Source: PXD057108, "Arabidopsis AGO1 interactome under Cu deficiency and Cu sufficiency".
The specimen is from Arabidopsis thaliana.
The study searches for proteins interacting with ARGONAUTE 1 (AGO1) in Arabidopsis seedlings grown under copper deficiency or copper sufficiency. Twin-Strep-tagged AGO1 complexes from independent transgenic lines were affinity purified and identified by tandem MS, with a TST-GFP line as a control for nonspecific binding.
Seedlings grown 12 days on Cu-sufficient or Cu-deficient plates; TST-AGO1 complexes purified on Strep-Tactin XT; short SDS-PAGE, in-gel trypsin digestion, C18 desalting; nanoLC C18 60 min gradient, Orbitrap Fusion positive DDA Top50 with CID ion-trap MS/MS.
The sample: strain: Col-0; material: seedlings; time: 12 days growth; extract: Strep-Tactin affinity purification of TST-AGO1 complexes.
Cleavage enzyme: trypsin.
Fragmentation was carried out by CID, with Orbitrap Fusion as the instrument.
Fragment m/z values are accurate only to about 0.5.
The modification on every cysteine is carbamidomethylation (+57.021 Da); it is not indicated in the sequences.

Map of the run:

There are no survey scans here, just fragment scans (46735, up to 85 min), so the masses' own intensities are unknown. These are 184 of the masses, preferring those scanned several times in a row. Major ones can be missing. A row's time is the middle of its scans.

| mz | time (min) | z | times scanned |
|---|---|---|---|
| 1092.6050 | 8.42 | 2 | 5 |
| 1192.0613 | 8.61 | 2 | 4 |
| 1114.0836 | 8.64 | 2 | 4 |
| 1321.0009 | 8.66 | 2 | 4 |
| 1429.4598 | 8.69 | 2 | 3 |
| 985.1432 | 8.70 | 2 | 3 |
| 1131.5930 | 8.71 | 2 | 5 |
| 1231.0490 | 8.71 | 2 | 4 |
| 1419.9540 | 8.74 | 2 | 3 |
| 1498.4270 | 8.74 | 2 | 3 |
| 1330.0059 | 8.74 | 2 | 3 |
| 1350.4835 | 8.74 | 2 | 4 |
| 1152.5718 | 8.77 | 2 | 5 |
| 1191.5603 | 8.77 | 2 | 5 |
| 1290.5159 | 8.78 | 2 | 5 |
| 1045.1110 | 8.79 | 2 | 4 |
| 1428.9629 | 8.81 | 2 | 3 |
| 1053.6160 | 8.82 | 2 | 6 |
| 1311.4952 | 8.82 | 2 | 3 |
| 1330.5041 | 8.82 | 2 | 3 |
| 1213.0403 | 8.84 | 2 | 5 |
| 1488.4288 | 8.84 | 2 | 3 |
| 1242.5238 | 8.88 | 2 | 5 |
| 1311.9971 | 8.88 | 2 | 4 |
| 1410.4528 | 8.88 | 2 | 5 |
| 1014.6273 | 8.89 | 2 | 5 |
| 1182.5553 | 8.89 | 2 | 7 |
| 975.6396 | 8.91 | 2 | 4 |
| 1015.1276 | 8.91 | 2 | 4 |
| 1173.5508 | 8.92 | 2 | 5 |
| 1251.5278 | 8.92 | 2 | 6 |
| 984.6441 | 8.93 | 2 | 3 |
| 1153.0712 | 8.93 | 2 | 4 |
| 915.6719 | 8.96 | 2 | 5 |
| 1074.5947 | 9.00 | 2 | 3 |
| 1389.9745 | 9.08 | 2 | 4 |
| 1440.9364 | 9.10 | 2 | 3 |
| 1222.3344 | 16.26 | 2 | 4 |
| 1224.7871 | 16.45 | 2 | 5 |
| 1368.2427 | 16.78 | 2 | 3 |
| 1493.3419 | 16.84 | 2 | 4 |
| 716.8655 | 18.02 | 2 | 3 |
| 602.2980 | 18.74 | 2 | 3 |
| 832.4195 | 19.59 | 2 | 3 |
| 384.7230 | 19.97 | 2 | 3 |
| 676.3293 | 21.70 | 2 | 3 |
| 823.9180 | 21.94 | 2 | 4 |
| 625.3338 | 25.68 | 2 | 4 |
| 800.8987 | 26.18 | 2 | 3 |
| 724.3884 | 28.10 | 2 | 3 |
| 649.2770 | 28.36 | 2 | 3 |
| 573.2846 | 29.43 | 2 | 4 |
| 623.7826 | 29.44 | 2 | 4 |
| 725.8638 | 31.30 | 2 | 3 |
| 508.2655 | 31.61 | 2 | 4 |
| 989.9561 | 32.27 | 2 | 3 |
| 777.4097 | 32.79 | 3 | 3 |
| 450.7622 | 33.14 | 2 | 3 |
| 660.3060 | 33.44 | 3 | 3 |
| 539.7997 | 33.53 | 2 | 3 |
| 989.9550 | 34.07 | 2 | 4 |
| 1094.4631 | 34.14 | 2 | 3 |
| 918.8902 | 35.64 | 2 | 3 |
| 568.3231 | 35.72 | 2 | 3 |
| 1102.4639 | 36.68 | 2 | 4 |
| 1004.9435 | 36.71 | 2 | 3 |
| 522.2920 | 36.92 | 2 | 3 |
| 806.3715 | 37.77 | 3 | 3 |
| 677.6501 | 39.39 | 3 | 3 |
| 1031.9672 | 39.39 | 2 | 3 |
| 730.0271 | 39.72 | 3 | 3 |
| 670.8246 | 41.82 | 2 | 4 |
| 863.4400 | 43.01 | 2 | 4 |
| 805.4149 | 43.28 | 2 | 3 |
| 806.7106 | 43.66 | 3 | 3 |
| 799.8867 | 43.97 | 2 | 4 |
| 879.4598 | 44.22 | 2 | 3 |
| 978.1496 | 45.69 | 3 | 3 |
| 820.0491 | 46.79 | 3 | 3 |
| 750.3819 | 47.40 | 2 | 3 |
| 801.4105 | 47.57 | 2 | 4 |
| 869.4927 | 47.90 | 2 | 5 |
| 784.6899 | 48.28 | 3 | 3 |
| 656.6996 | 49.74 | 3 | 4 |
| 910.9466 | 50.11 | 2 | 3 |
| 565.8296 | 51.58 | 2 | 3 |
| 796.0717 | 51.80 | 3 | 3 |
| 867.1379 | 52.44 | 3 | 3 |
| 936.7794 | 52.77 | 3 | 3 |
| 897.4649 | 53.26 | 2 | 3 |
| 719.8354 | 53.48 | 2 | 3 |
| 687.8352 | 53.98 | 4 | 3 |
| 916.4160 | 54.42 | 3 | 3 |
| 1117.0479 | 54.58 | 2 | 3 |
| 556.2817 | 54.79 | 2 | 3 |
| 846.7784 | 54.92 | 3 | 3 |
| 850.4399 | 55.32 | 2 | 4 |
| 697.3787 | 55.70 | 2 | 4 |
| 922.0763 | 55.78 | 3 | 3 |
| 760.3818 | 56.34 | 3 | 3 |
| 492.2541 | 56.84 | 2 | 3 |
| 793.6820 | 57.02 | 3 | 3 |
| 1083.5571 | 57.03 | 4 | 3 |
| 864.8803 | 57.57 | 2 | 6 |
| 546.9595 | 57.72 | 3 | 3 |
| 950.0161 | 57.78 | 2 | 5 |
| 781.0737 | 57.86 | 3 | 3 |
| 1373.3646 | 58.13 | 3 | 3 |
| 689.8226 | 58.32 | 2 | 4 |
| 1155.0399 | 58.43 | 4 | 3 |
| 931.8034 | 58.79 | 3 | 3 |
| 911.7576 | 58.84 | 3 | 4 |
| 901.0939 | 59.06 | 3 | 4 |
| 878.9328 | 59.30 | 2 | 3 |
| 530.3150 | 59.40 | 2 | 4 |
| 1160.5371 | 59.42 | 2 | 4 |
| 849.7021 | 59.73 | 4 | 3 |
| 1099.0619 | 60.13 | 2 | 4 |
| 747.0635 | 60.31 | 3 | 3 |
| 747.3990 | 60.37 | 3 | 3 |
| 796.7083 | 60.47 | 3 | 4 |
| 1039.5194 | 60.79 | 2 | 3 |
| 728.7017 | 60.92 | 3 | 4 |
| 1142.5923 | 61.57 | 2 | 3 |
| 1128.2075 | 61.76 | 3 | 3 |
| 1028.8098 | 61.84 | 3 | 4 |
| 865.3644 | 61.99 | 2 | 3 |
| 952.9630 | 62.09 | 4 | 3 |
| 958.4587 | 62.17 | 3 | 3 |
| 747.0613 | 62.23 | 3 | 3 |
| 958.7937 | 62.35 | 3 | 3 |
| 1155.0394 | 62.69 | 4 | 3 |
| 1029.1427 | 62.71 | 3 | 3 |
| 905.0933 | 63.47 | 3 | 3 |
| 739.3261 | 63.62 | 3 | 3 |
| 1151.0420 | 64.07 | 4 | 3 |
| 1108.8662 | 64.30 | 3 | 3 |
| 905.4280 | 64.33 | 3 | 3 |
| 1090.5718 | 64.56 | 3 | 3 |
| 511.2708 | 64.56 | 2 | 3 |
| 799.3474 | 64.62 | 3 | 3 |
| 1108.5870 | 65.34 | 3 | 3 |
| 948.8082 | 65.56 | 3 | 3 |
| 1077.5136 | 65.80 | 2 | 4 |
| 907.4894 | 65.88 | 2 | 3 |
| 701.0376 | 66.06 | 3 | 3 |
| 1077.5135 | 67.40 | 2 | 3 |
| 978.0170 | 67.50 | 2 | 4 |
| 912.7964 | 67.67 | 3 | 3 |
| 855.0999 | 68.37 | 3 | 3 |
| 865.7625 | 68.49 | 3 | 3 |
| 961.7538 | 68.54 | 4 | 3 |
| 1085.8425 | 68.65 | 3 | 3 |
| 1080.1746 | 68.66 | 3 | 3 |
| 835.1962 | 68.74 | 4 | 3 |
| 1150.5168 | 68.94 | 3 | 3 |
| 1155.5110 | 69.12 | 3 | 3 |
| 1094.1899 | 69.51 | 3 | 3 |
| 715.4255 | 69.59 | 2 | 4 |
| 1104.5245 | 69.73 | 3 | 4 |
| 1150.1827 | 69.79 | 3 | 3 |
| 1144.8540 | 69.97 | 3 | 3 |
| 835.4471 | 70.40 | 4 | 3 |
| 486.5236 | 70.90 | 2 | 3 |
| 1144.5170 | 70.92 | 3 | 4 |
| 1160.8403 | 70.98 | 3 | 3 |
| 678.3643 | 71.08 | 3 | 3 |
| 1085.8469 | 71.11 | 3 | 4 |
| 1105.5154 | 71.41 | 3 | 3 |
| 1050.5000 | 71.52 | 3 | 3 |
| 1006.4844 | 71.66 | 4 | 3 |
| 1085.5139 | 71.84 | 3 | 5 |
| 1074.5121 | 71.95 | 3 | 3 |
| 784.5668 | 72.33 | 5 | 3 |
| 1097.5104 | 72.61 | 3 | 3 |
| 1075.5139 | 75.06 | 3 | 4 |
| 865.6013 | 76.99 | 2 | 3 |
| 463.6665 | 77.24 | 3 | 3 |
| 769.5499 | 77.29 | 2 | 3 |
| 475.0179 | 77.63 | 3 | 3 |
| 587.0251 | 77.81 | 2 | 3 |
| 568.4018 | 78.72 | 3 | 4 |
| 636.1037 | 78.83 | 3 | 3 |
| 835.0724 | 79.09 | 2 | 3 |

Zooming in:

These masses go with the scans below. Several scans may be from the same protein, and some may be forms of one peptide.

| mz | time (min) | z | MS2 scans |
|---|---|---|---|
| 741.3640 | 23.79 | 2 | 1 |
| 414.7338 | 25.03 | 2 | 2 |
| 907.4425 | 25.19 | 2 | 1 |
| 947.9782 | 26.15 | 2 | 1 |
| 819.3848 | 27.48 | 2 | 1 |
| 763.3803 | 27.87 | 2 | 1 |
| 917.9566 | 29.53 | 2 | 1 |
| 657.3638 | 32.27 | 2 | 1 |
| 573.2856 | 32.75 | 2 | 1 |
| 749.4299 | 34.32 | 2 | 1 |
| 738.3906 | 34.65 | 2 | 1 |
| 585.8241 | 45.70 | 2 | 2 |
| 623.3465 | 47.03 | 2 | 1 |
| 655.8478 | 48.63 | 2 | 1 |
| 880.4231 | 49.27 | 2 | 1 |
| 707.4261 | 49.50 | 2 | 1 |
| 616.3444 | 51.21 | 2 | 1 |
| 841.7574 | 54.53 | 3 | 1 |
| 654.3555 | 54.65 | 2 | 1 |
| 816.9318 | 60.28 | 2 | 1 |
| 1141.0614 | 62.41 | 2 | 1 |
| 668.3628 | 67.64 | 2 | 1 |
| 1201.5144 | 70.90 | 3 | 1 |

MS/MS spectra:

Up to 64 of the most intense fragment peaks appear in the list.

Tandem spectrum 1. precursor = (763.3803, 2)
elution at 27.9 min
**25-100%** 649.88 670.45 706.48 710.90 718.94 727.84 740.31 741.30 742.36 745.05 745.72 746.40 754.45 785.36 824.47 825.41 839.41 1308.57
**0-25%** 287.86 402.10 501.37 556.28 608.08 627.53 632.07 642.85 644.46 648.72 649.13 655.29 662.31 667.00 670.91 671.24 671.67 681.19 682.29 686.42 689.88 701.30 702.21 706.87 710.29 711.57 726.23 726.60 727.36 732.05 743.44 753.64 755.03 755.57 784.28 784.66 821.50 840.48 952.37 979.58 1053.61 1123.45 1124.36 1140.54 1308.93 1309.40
Peak labels: 681.19 y6, 839.41 y8, 952.37 y9, 1053.61 y10, 627.53 y12^2+, 670.91 y13^2+, 727.84 y14^2+, 402.10 b4, 1308.57 b13, 556.28 b6-18, 726.23 b8-18, 754.45 p-18^2+, 840.48 y8 13C
ID: ANSEATLGTYKGDAK (prob. 99%)
Source protein: Fructose-bisphosphate aldolase 8, cytosolic (FBA8, Q9LF98)

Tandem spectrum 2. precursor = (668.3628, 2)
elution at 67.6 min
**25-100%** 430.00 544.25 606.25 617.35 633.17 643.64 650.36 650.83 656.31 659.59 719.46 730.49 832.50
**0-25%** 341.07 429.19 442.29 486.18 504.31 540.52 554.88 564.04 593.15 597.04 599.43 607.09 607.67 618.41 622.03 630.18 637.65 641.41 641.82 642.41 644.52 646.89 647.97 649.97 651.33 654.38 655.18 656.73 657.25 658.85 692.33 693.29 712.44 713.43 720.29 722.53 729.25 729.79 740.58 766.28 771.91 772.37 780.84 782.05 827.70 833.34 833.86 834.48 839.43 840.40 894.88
Peak labels: 606.25 y5, 719.46 y6, 832.50 y7, 504.31 b5, 617.35 b6, 730.49 b7, 599.43 b6-18, 712.44 b7-18, 659.59 p-18^2+, 607.09 y5 13C, 618.41 b6 13C, 720.29 y6 13C, 833.34 y7 13C
ID: ATFALLLPAMCK (prob. 90%)
Source protein: Small ribosomal subunit protein mS78 (rPPR3a) (At1g55890, Q9LG23)

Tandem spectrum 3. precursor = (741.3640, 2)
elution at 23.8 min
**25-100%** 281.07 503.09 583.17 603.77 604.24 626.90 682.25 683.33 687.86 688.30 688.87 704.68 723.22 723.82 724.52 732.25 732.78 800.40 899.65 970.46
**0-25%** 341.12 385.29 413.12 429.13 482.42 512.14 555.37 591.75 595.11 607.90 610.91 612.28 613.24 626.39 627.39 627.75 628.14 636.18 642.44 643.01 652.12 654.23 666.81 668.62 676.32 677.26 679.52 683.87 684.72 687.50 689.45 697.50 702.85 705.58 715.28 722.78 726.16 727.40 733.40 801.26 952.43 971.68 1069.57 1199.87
Peak labels: 385.29 y3, 642.44 y6, 800.40 y8, 899.65 y9, 970.46 y10, 1069.57 y11, 603.77 y12^2+, 413.12 b3, 512.14 b4, 583.17 b5, 682.25 b6, 952.43 y10-18, 654.23 a6, 732.78 p-18^2+, 801.26 y8 13C
ID: CDHVAVGTGTVTHK (prob. 99%)
Source protein: Geranylgeranyl diphosphate reductase, chloroplastic (CHLP, Q9CA67)

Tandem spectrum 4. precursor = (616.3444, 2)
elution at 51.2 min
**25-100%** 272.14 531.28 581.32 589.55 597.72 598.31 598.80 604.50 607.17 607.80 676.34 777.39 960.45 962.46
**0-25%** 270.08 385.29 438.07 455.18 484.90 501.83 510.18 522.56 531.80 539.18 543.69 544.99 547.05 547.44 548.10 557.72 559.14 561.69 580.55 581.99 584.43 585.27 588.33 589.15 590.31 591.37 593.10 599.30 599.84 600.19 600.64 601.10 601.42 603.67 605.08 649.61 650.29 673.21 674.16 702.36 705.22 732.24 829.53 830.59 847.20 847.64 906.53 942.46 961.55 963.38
Peak labels: 272.14 y2, 385.29 y3, 676.34 y6, 777.39 y7, 962.46 y9, 531.28 y10^2+, 270.08 b3, 455.18 b5, 960.45 b10, 539.18 b6-17, 829.53 b9-18, 942.46 b10-18, 607.17 p-18^2+, 961.55 b10 13C, 963.38 y9 13C
ID: GLVGQTSGFLPR (prob. 99%)
Source protein: Peroxisomal ATPase PEX6 (PEX6, Q8RY16)

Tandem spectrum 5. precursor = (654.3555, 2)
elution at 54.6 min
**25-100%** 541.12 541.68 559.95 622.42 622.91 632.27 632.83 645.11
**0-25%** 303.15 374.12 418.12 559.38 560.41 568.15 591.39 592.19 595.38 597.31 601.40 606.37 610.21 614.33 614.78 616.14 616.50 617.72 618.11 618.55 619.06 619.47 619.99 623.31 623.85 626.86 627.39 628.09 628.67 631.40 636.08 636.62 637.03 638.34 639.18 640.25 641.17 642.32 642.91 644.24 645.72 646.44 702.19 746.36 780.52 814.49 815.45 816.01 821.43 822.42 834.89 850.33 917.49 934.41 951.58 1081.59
Peak labels: 559.38 y5, 821.43 y7, 934.41 y8, 559.95 y10^2+, 303.15 b2, 374.12 b3, 917.49 y8-17, 606.37 a5, 645.11 p-18^2+
ID: (ac)-M(ox)LAIFDKNVAK (prob. 90%)
Source protein: Aluminum induced protein with YGL and LRDR motifs (At3g22850, Q9LIL3)

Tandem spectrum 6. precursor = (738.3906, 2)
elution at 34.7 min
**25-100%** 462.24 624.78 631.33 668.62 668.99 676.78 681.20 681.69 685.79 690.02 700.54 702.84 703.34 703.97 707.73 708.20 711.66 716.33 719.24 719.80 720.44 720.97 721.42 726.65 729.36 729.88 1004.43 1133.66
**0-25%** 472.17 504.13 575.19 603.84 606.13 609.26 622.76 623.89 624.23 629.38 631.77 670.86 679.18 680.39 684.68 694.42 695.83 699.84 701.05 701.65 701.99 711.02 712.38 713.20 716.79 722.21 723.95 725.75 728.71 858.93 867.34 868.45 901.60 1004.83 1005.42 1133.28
Peak labels: 462.24 y4, 575.19 y5, 867.34 y7, 1004.43 y8, 1133.66 y9, 631.33 y10^2+, 472.17 b4, 609.26 b5, 901.60 b7, 729.36 p-18^2+, 868.45 y7 13C
ID: TLKEHEYIGMVR (prob. 99%)
Source protein: Geranylgeranyl diphosphate reductase, chloroplastic (CHLP, Q9CA67)

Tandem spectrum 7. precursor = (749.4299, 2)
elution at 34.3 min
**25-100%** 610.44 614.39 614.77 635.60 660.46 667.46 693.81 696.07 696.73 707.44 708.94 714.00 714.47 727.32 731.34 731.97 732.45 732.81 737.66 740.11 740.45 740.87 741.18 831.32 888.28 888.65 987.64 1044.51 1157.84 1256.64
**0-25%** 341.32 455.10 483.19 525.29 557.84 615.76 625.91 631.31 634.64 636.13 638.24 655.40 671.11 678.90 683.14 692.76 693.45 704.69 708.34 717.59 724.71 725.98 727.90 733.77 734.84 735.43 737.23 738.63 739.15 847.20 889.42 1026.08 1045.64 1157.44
Peak labels: 660.46 y6, 717.59 y7, 831.32 y9, 888.28 y10, 987.64 y11, 1044.51 y12, 1157.84 y13, 1256.64 y14, 341.32 b3, 610.44 b6, 667.46 b7, 724.71 b8, 707.44 b8-17, 740.87 p-18^2+, 708.34 b8-17 13C, 1045.64 y12 13C
ID: IKVIGVGGGGSNAVNR (prob. 99%)
Source protein: Cell division protein FtsZ homolog 2-1, chloroplastic (FTSZ2-1, O82533) (or a close relative)

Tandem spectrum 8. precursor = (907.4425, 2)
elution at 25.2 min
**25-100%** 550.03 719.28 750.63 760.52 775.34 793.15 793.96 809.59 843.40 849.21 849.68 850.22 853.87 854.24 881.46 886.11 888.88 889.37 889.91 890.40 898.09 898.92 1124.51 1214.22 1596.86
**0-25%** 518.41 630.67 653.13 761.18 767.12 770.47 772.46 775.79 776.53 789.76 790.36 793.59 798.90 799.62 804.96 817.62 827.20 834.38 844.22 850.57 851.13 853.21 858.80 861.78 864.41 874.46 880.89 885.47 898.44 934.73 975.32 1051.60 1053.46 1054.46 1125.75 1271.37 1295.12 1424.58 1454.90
Peak labels: 518.41 y5, 1053.46 y10, 1124.51 y11, 1454.90 y14, 761.18 b7, 975.32 b9, 1424.58 b13, 1596.86 b15, 834.38 a8 or b16^2+, 898.09 p-18^2+, 1054.46 y10 13C
ID: CKANSEATLGTYKGDAK (prob. 99%)
Source protein: Fructose-bisphosphate aldolase 8, cytosolic (FBA8, Q9LF98)

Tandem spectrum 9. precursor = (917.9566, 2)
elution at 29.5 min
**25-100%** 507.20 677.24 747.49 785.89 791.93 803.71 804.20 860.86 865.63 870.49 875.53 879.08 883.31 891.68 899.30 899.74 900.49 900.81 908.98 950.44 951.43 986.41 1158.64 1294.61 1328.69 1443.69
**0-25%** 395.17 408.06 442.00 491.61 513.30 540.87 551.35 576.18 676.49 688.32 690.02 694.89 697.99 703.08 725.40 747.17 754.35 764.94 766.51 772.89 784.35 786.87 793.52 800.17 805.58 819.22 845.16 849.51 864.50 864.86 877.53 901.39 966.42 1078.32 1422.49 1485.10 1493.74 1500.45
Peak labels: 507.20 y5, 677.24 y7, 849.51 y9, 950.44 y10, 1078.32 y11, 1294.61 y13, 1422.49 y14, 1493.74 y15, 747.49 y15^2+, 804.20 y16^2+, 986.41 b9, 1158.64 b11, 1328.69 b13, 1443.69 b14, 395.17 b4-18, 513.30 a5, 908.98 p-18^2+
ID: EVLAQSEKTGDAVDGTSK (prob. 99%)
Source protein: Nuclear pore complex protein NUP1 (NUP1, Q9CAF4)

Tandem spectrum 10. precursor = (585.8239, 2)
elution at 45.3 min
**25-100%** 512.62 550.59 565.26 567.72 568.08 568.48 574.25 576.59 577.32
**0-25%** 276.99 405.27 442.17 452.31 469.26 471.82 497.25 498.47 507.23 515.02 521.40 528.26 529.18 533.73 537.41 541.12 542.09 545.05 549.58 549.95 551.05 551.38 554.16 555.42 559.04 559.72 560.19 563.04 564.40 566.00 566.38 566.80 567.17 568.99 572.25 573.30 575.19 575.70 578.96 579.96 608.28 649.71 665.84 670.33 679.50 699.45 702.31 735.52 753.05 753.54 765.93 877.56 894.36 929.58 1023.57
Peak labels: 276.99 y2, 405.27 y3, 702.31 y6, 929.58 y8, 469.26 b4, 679.50 b6, 894.36 b8, 1023.57 b9, 572.25 y5-17, 452.31 b4-17, 564.40 b5-18, 565.26 b5-17, 877.56 b8-17, 576.59 p-18^2+
ID: LKLNLPSQEE (prob. 99%)
Source protein: Small ribosomal subunit protein mS78 (rPPR3a) (At1g55890, Q9LG23)

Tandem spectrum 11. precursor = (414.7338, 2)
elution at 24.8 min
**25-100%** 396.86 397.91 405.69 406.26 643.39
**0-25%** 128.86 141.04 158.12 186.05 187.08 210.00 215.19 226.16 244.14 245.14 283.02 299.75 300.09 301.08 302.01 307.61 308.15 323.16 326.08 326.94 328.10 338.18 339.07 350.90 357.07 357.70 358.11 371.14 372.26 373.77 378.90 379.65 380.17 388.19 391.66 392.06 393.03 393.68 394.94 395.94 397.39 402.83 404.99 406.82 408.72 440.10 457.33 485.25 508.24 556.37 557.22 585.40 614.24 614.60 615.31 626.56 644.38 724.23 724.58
Peak labels: 244.14 y2, 372.26 y4, 485.25 y5, 556.37 y6, 643.39 y7, 357.70 y8^2+, 186.05 b2, 457.33 b5, 585.40 b7, 226.16 y2-18, 326.08 b4-18, 158.12 a2, 405.69 p-18^2+, 557.22 y6 13C, 644.38 y7 13C
ID: NASALGAPK (prob. 99%)
Source protein: Peroxisomal ATPase PEX6 (PEX6, Q8RY16)

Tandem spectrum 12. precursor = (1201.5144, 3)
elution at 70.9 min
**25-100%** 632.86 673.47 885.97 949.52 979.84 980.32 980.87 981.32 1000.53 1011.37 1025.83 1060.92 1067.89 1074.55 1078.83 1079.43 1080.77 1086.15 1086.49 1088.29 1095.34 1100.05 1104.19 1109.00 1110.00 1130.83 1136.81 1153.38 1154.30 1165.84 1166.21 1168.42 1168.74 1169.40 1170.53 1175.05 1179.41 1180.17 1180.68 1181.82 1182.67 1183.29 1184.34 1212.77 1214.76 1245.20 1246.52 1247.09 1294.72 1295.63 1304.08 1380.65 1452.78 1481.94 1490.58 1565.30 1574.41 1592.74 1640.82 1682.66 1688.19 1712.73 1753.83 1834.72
Peak labels: 1688.19 y30^2+, 1179.41 b21^2+
ID: EVSAEKESENAGAEESCYEEEDLFPMAMPLNP (prob. 25%) / SEEEVELFDQMDEEFDWTEEMTNHEQVPK at M+2 (prob. 20%) / anything else (prob. 55%)
Another sequence also explains some of the peaks.

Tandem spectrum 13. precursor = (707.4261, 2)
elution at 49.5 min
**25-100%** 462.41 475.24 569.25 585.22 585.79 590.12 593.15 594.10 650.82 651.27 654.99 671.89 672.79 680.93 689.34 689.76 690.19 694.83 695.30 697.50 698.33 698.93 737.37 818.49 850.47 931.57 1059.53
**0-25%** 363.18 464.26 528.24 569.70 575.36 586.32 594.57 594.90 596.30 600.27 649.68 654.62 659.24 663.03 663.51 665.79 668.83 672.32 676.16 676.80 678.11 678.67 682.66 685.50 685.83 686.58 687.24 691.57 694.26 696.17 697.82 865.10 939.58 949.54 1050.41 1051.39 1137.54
Peak labels: 363.18 y3, 462.41 y4, 575.36 y5, 818.49 y7, 931.57 y8, 1059.53 y9, 594.57 y10^2+, 650.82 y11^2+, 596.30 b5, 698.33 p-18^2+
ID: ILQQLDKLVSTR (prob. 99%)
Source protein: Nuclear pore complex protein NUP1 (NUP1, Q9CAF4)

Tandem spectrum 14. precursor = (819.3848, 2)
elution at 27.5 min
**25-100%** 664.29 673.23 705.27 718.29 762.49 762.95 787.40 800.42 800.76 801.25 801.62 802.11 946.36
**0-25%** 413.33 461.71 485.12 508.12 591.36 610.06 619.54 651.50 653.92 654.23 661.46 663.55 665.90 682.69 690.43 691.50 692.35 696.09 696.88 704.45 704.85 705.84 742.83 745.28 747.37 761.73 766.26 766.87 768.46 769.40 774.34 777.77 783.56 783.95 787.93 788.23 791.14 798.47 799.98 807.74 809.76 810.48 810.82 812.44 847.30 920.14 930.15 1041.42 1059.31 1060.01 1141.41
Peak labels: 718.29 y7, 847.30 y8, 946.36 y9, 665.90 y13^2+, 508.12 b4, 791.14 b7, 1041.42 y10-18, 810.48 p-18^2+
ID: M(ox)CAEAIVEGSQNGKK (prob. 99%)
Source protein: Geranylgeranyl diphosphate reductase, chloroplastic (CHLP, Q9CA67)

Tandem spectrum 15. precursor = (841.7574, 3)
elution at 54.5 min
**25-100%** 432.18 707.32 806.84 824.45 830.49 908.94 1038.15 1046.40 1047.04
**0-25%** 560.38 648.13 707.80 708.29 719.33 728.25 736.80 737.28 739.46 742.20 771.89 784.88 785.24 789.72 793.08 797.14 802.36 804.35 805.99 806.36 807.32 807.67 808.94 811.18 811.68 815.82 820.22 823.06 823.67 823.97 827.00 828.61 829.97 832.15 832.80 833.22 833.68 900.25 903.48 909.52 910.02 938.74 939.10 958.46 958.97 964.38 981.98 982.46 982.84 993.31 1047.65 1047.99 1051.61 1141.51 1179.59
Peak labels: 432.18 y4, 648.13 y6, 719.33 y7, 964.38 y9, 1051.61 y10, 1179.59 y11, 739.46 y14^2+, 908.94 y17^2+, 560.38 b5, 707.32 b6, 804.35 b7, 736.80 b13^2+, 938.74 b17^2+, 981.98 b18^2+, 1046.40 b19^2+ or b9
ID: NKFVAFPIEAVQQSNMASEPTSK (prob. 99%)
Source protein: Nuclear pore complex protein NUP1 (NUP1, Q9CAF4)

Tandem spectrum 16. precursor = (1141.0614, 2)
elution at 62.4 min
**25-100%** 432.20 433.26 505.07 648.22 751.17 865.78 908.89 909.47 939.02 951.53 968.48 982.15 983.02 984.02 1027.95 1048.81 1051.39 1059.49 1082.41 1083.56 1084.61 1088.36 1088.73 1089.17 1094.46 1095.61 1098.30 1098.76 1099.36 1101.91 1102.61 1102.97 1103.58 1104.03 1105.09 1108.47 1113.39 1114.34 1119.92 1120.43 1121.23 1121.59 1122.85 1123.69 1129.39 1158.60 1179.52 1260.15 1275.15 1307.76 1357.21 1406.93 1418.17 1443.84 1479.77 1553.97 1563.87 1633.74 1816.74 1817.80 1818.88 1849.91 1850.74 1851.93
Compared with scan 15, this peptide measures about 242.14 Da lighter. The peaks in common include that scan's y4, y6, y10, y11 and y17^2+.
Peak labels: 432.20 y4, 648.22 y6, 1051.39 y10, 1179.52 y11, 1307.76 y12, 1816.74 y17, 908.89 y17^2+, 1102.61 b10, 1633.74 b15, 1849.91 b17, 1850.74 b17 13C
ID: FVAFPIEAVQQSNMASEPTSK (prob. 90%)
Source protein: Nuclear pore complex protein NUP1 (NUP1, Q9CAF4)

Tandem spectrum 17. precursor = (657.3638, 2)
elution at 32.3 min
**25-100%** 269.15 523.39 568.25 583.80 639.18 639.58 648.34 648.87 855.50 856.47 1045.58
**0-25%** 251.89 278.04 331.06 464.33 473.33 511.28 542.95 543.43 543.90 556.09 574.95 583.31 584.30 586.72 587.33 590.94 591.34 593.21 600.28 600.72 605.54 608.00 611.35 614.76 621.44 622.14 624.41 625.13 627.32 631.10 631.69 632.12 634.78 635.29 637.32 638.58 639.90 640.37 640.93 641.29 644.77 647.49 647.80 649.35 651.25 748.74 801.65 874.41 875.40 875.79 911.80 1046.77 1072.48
Peak labels: 855.50 y8, 600.28 y11^2+, 331.06 b3, 556.09 b5, 637.32 b6-18, 648.34 p-18^2+, 856.47 y8 13C
ID: NSEKPVGNISLR (prob. 90%)
Source protein: SNF1-related protein kinase regulatory subunit gamma-1 (KING1, Q8LBB2)

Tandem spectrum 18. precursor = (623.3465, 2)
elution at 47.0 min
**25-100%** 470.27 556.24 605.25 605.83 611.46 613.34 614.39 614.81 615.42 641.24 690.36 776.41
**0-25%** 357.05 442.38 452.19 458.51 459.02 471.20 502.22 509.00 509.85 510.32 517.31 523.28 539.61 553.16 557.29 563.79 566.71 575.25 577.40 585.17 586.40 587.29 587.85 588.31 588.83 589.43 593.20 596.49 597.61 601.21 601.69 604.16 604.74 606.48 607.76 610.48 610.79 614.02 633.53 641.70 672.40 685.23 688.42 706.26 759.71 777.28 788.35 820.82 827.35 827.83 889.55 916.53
Peak labels: 556.24 y6, 613.34 y7, 776.41 y8, 889.55 y9, 470.27 b5, 690.36 b7, 672.40 b7-18, 614.81 p-18^2+, 471.20 b5 13C, 557.29 y6 13C, 777.28 y8 13C
ID: SGVLLYGPPGTGK (prob. 99%)
Source protein: Peroxisomal ATPase PEX6 (PEX6, Q8RY16)

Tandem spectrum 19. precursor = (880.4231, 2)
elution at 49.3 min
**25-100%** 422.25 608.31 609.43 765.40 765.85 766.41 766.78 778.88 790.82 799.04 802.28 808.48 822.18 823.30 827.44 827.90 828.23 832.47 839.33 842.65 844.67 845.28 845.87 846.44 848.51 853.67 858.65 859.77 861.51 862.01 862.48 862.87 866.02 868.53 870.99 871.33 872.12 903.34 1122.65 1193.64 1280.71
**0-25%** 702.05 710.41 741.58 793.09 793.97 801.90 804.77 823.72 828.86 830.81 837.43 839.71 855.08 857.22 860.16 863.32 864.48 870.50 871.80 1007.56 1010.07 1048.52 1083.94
Peak labels: 422.25 y4, 1007.56 y10, 1122.65 y11, 1193.64 y12, 1280.71 y13, 871.33 p-18^2+
ID: FGGM(ox)ASADQSTGIVFGAK (prob. 90%)
Source protein: Nuclear pore complex protein NUP1 (NUP1, Q9CAF4)

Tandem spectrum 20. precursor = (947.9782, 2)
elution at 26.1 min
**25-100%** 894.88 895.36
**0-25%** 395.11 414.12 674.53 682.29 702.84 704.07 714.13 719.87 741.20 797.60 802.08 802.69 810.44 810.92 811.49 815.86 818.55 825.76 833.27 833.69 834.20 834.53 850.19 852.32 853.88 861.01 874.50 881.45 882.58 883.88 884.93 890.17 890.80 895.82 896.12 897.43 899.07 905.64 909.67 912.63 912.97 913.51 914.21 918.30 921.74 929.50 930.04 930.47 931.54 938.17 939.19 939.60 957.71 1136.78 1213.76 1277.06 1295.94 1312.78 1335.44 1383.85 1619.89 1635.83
Against scan 3, this peptide measures about 413.23 Da heavier. The peaks in common include scan 3's b6. Moved by the same mass, divided by the ion's charge: that scan's y8 to 1213.76 (y12 here), y9 to 1312.78 (y13 here), y10 to 1383.85 (y14 here), y12^2+ to 810.44 (y16^2+ here).
Peak labels: 1213.76 y12, 1312.78 y13, 1383.85 y14, 1619.89 y16, 810.44 y16^2+, 682.29 b6, 1635.83 b16, 818.55 b16^2+, 395.11 b3-18, 897.43 b9 or y8, 939.19 p-18^2+
ID: CDHVAVGTGTVTHKGDIK (prob. 90%)
Source protein: Geranylgeranyl diphosphate reductase, chloroplastic (CHLP, Q9CA67)

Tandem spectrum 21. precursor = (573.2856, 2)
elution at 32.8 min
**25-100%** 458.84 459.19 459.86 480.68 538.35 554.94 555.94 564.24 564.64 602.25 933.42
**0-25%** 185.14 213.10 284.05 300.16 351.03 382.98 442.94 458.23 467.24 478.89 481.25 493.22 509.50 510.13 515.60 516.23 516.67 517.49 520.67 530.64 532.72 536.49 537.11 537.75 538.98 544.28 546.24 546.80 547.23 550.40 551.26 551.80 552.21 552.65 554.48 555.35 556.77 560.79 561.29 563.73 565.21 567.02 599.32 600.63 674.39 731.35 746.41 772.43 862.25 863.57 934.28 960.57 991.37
Peak labels: 602.25 y5, 731.35 y6, 862.25 y7, 933.42 y8, 467.24 y8^2+, 213.10 b2, 284.05 b3, 544.28 b5, 185.14 a2, 564.64 p-18^2+, 934.28 y8 13C
ID: VIAMEPSNER (prob. 90%)
Source protein: Peroxisomal ATPase PEX6 (PEX6, Q8RY16)

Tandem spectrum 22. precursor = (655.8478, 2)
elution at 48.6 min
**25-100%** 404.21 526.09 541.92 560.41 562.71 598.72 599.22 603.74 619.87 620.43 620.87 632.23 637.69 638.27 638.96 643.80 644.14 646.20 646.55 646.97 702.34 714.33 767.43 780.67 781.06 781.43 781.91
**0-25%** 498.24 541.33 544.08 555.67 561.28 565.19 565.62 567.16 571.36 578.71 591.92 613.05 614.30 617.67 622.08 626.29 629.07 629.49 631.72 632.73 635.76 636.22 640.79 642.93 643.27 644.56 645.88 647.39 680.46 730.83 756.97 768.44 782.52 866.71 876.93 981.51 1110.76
Peak labels: 404.21 y4, 567.16 y5, 680.46 y6, 767.43 y7, 981.51 y9, 1110.76 y10, 599.22 y11^2+, 544.08 b5, 646.97 p-18^2+, 768.44 y7 13C
ID: LSEDVSLYSVAK (prob. 99%)
Source protein: Peroxisomal ATPase PEX6 (PEX6, Q8RY16)

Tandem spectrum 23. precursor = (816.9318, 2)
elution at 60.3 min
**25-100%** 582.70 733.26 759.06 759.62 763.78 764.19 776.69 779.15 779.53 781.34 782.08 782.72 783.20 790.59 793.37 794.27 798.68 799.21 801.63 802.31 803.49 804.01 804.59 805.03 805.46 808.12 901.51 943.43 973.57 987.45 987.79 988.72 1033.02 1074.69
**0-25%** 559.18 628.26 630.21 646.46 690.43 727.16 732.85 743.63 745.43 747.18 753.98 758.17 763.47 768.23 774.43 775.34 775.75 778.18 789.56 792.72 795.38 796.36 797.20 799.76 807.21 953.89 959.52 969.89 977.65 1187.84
Peak labels: 690.43 y6, 803.49 y7, 987.45 y9, 1074.69 y10, 1187.84 y11, 559.18 b5, 646.46 b6, 943.43 b9, 628.26 b6-18, 808.12 p-18^2+
ID: AMDQLSPSLSITELK (prob. 99%)
Source protein: Peroxisomal ATPase PEX6 (PEX6, Q8RY16)

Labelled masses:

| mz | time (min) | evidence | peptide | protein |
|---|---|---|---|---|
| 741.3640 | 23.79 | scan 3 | CDHVAVGTGTVTHK | CHLP |
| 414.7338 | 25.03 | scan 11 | NASALGAPK | PEX6 |
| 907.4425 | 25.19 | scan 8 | CKANSEATLGTYKGDAK | FBA8 |
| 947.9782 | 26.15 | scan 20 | CDHVAVGTGTVTHKGDIK | CHLP |
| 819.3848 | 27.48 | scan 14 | M(ox)CAEAIVEGSQNGKK | CHLP |
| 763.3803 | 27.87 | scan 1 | ANSEATLGTYKGDAK | FBA8 |
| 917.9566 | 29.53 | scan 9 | EVLAQSEKTGDAVDGTSK | NUP1 |
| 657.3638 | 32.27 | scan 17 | NSEKPVGNISLR | KING1 |
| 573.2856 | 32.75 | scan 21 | VIAMEPSNER | PEX6 |
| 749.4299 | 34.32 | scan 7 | IKVIGVGGGGSNAVNR | FTSZ2-1 (or a close relative) |
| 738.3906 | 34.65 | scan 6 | TLKEHEYIGMVR | CHLP |
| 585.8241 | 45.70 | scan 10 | LKLNLPSQEE | At1g55890 |
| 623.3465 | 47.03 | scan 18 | SGVLLYGPPGTGK | PEX6 |
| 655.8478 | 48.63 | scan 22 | LSEDVSLYSVAK | PEX6 |
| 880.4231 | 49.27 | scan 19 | FGGM(ox)ASADQSTGIVFGAK | NUP1 |
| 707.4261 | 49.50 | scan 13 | ILQQLDKLVSTR | NUP1 |
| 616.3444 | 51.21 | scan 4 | GLVGQTSGFLPR | PEX6 |
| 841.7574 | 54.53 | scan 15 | NKFVAFPIEAVQQSNMASEPTSK | NUP1 |
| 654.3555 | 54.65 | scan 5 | (ac)-M(ox)LAIFDKNVAK | Aluminum induced protein with YGL and LRDR motifs (Q9LIL3) |
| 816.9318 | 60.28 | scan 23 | AMDQLSPSLSITELK | PEX6 |
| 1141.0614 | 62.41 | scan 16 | FVAFPIEAVQQSNMASEPTSK | NUP1 |
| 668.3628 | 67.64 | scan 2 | ATFALLLPAMCK | At1g55890 |
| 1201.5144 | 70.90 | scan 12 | EVSAEKESENAGAEESCYEEEDLFPMAMPLNP (only a guess) | - |

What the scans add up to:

- Scans 1 and 8: 2 peptides of Fructose-bisphosphate aldolase 8, cytosolic (FBA8, Q9LF98). These scans cover residues 326-342 of its 358 residues.
- Scans 2 and 10: 2 peptides of Small ribosomal subunit protein mS78 (rPPR3a) (At1g55890, Q9LG23). These scans cover residues 321-332 and 389-398 of its 398 residues.
- Scans 3, 6, 14 and 20: 4 peptides of Geranylgeranyl diphosphate reductase, chloroplastic (CHLP, Q9CA67). These scans cover residues 135-146, 271-288 and 355-369 of its 467 residues.
- Scans 4, 11, 18, 21, 22 and 23: 6 peptides of Peroxisomal ATPase PEX6 (PEX6, Q8RY16). These scans cover residues 306-315, 566-577, 643-651, 692-704, 847-858 and 913-927 of its 941 residues.
- Scans 9, 13, 15, 16 and 19: 5 peptides of Nuclear pore complex protein NUP1 (NUP1, Q9CAF4). These scans cover residues 427-438, 495-512, 622-644 and 869-886 of its 1309 residues.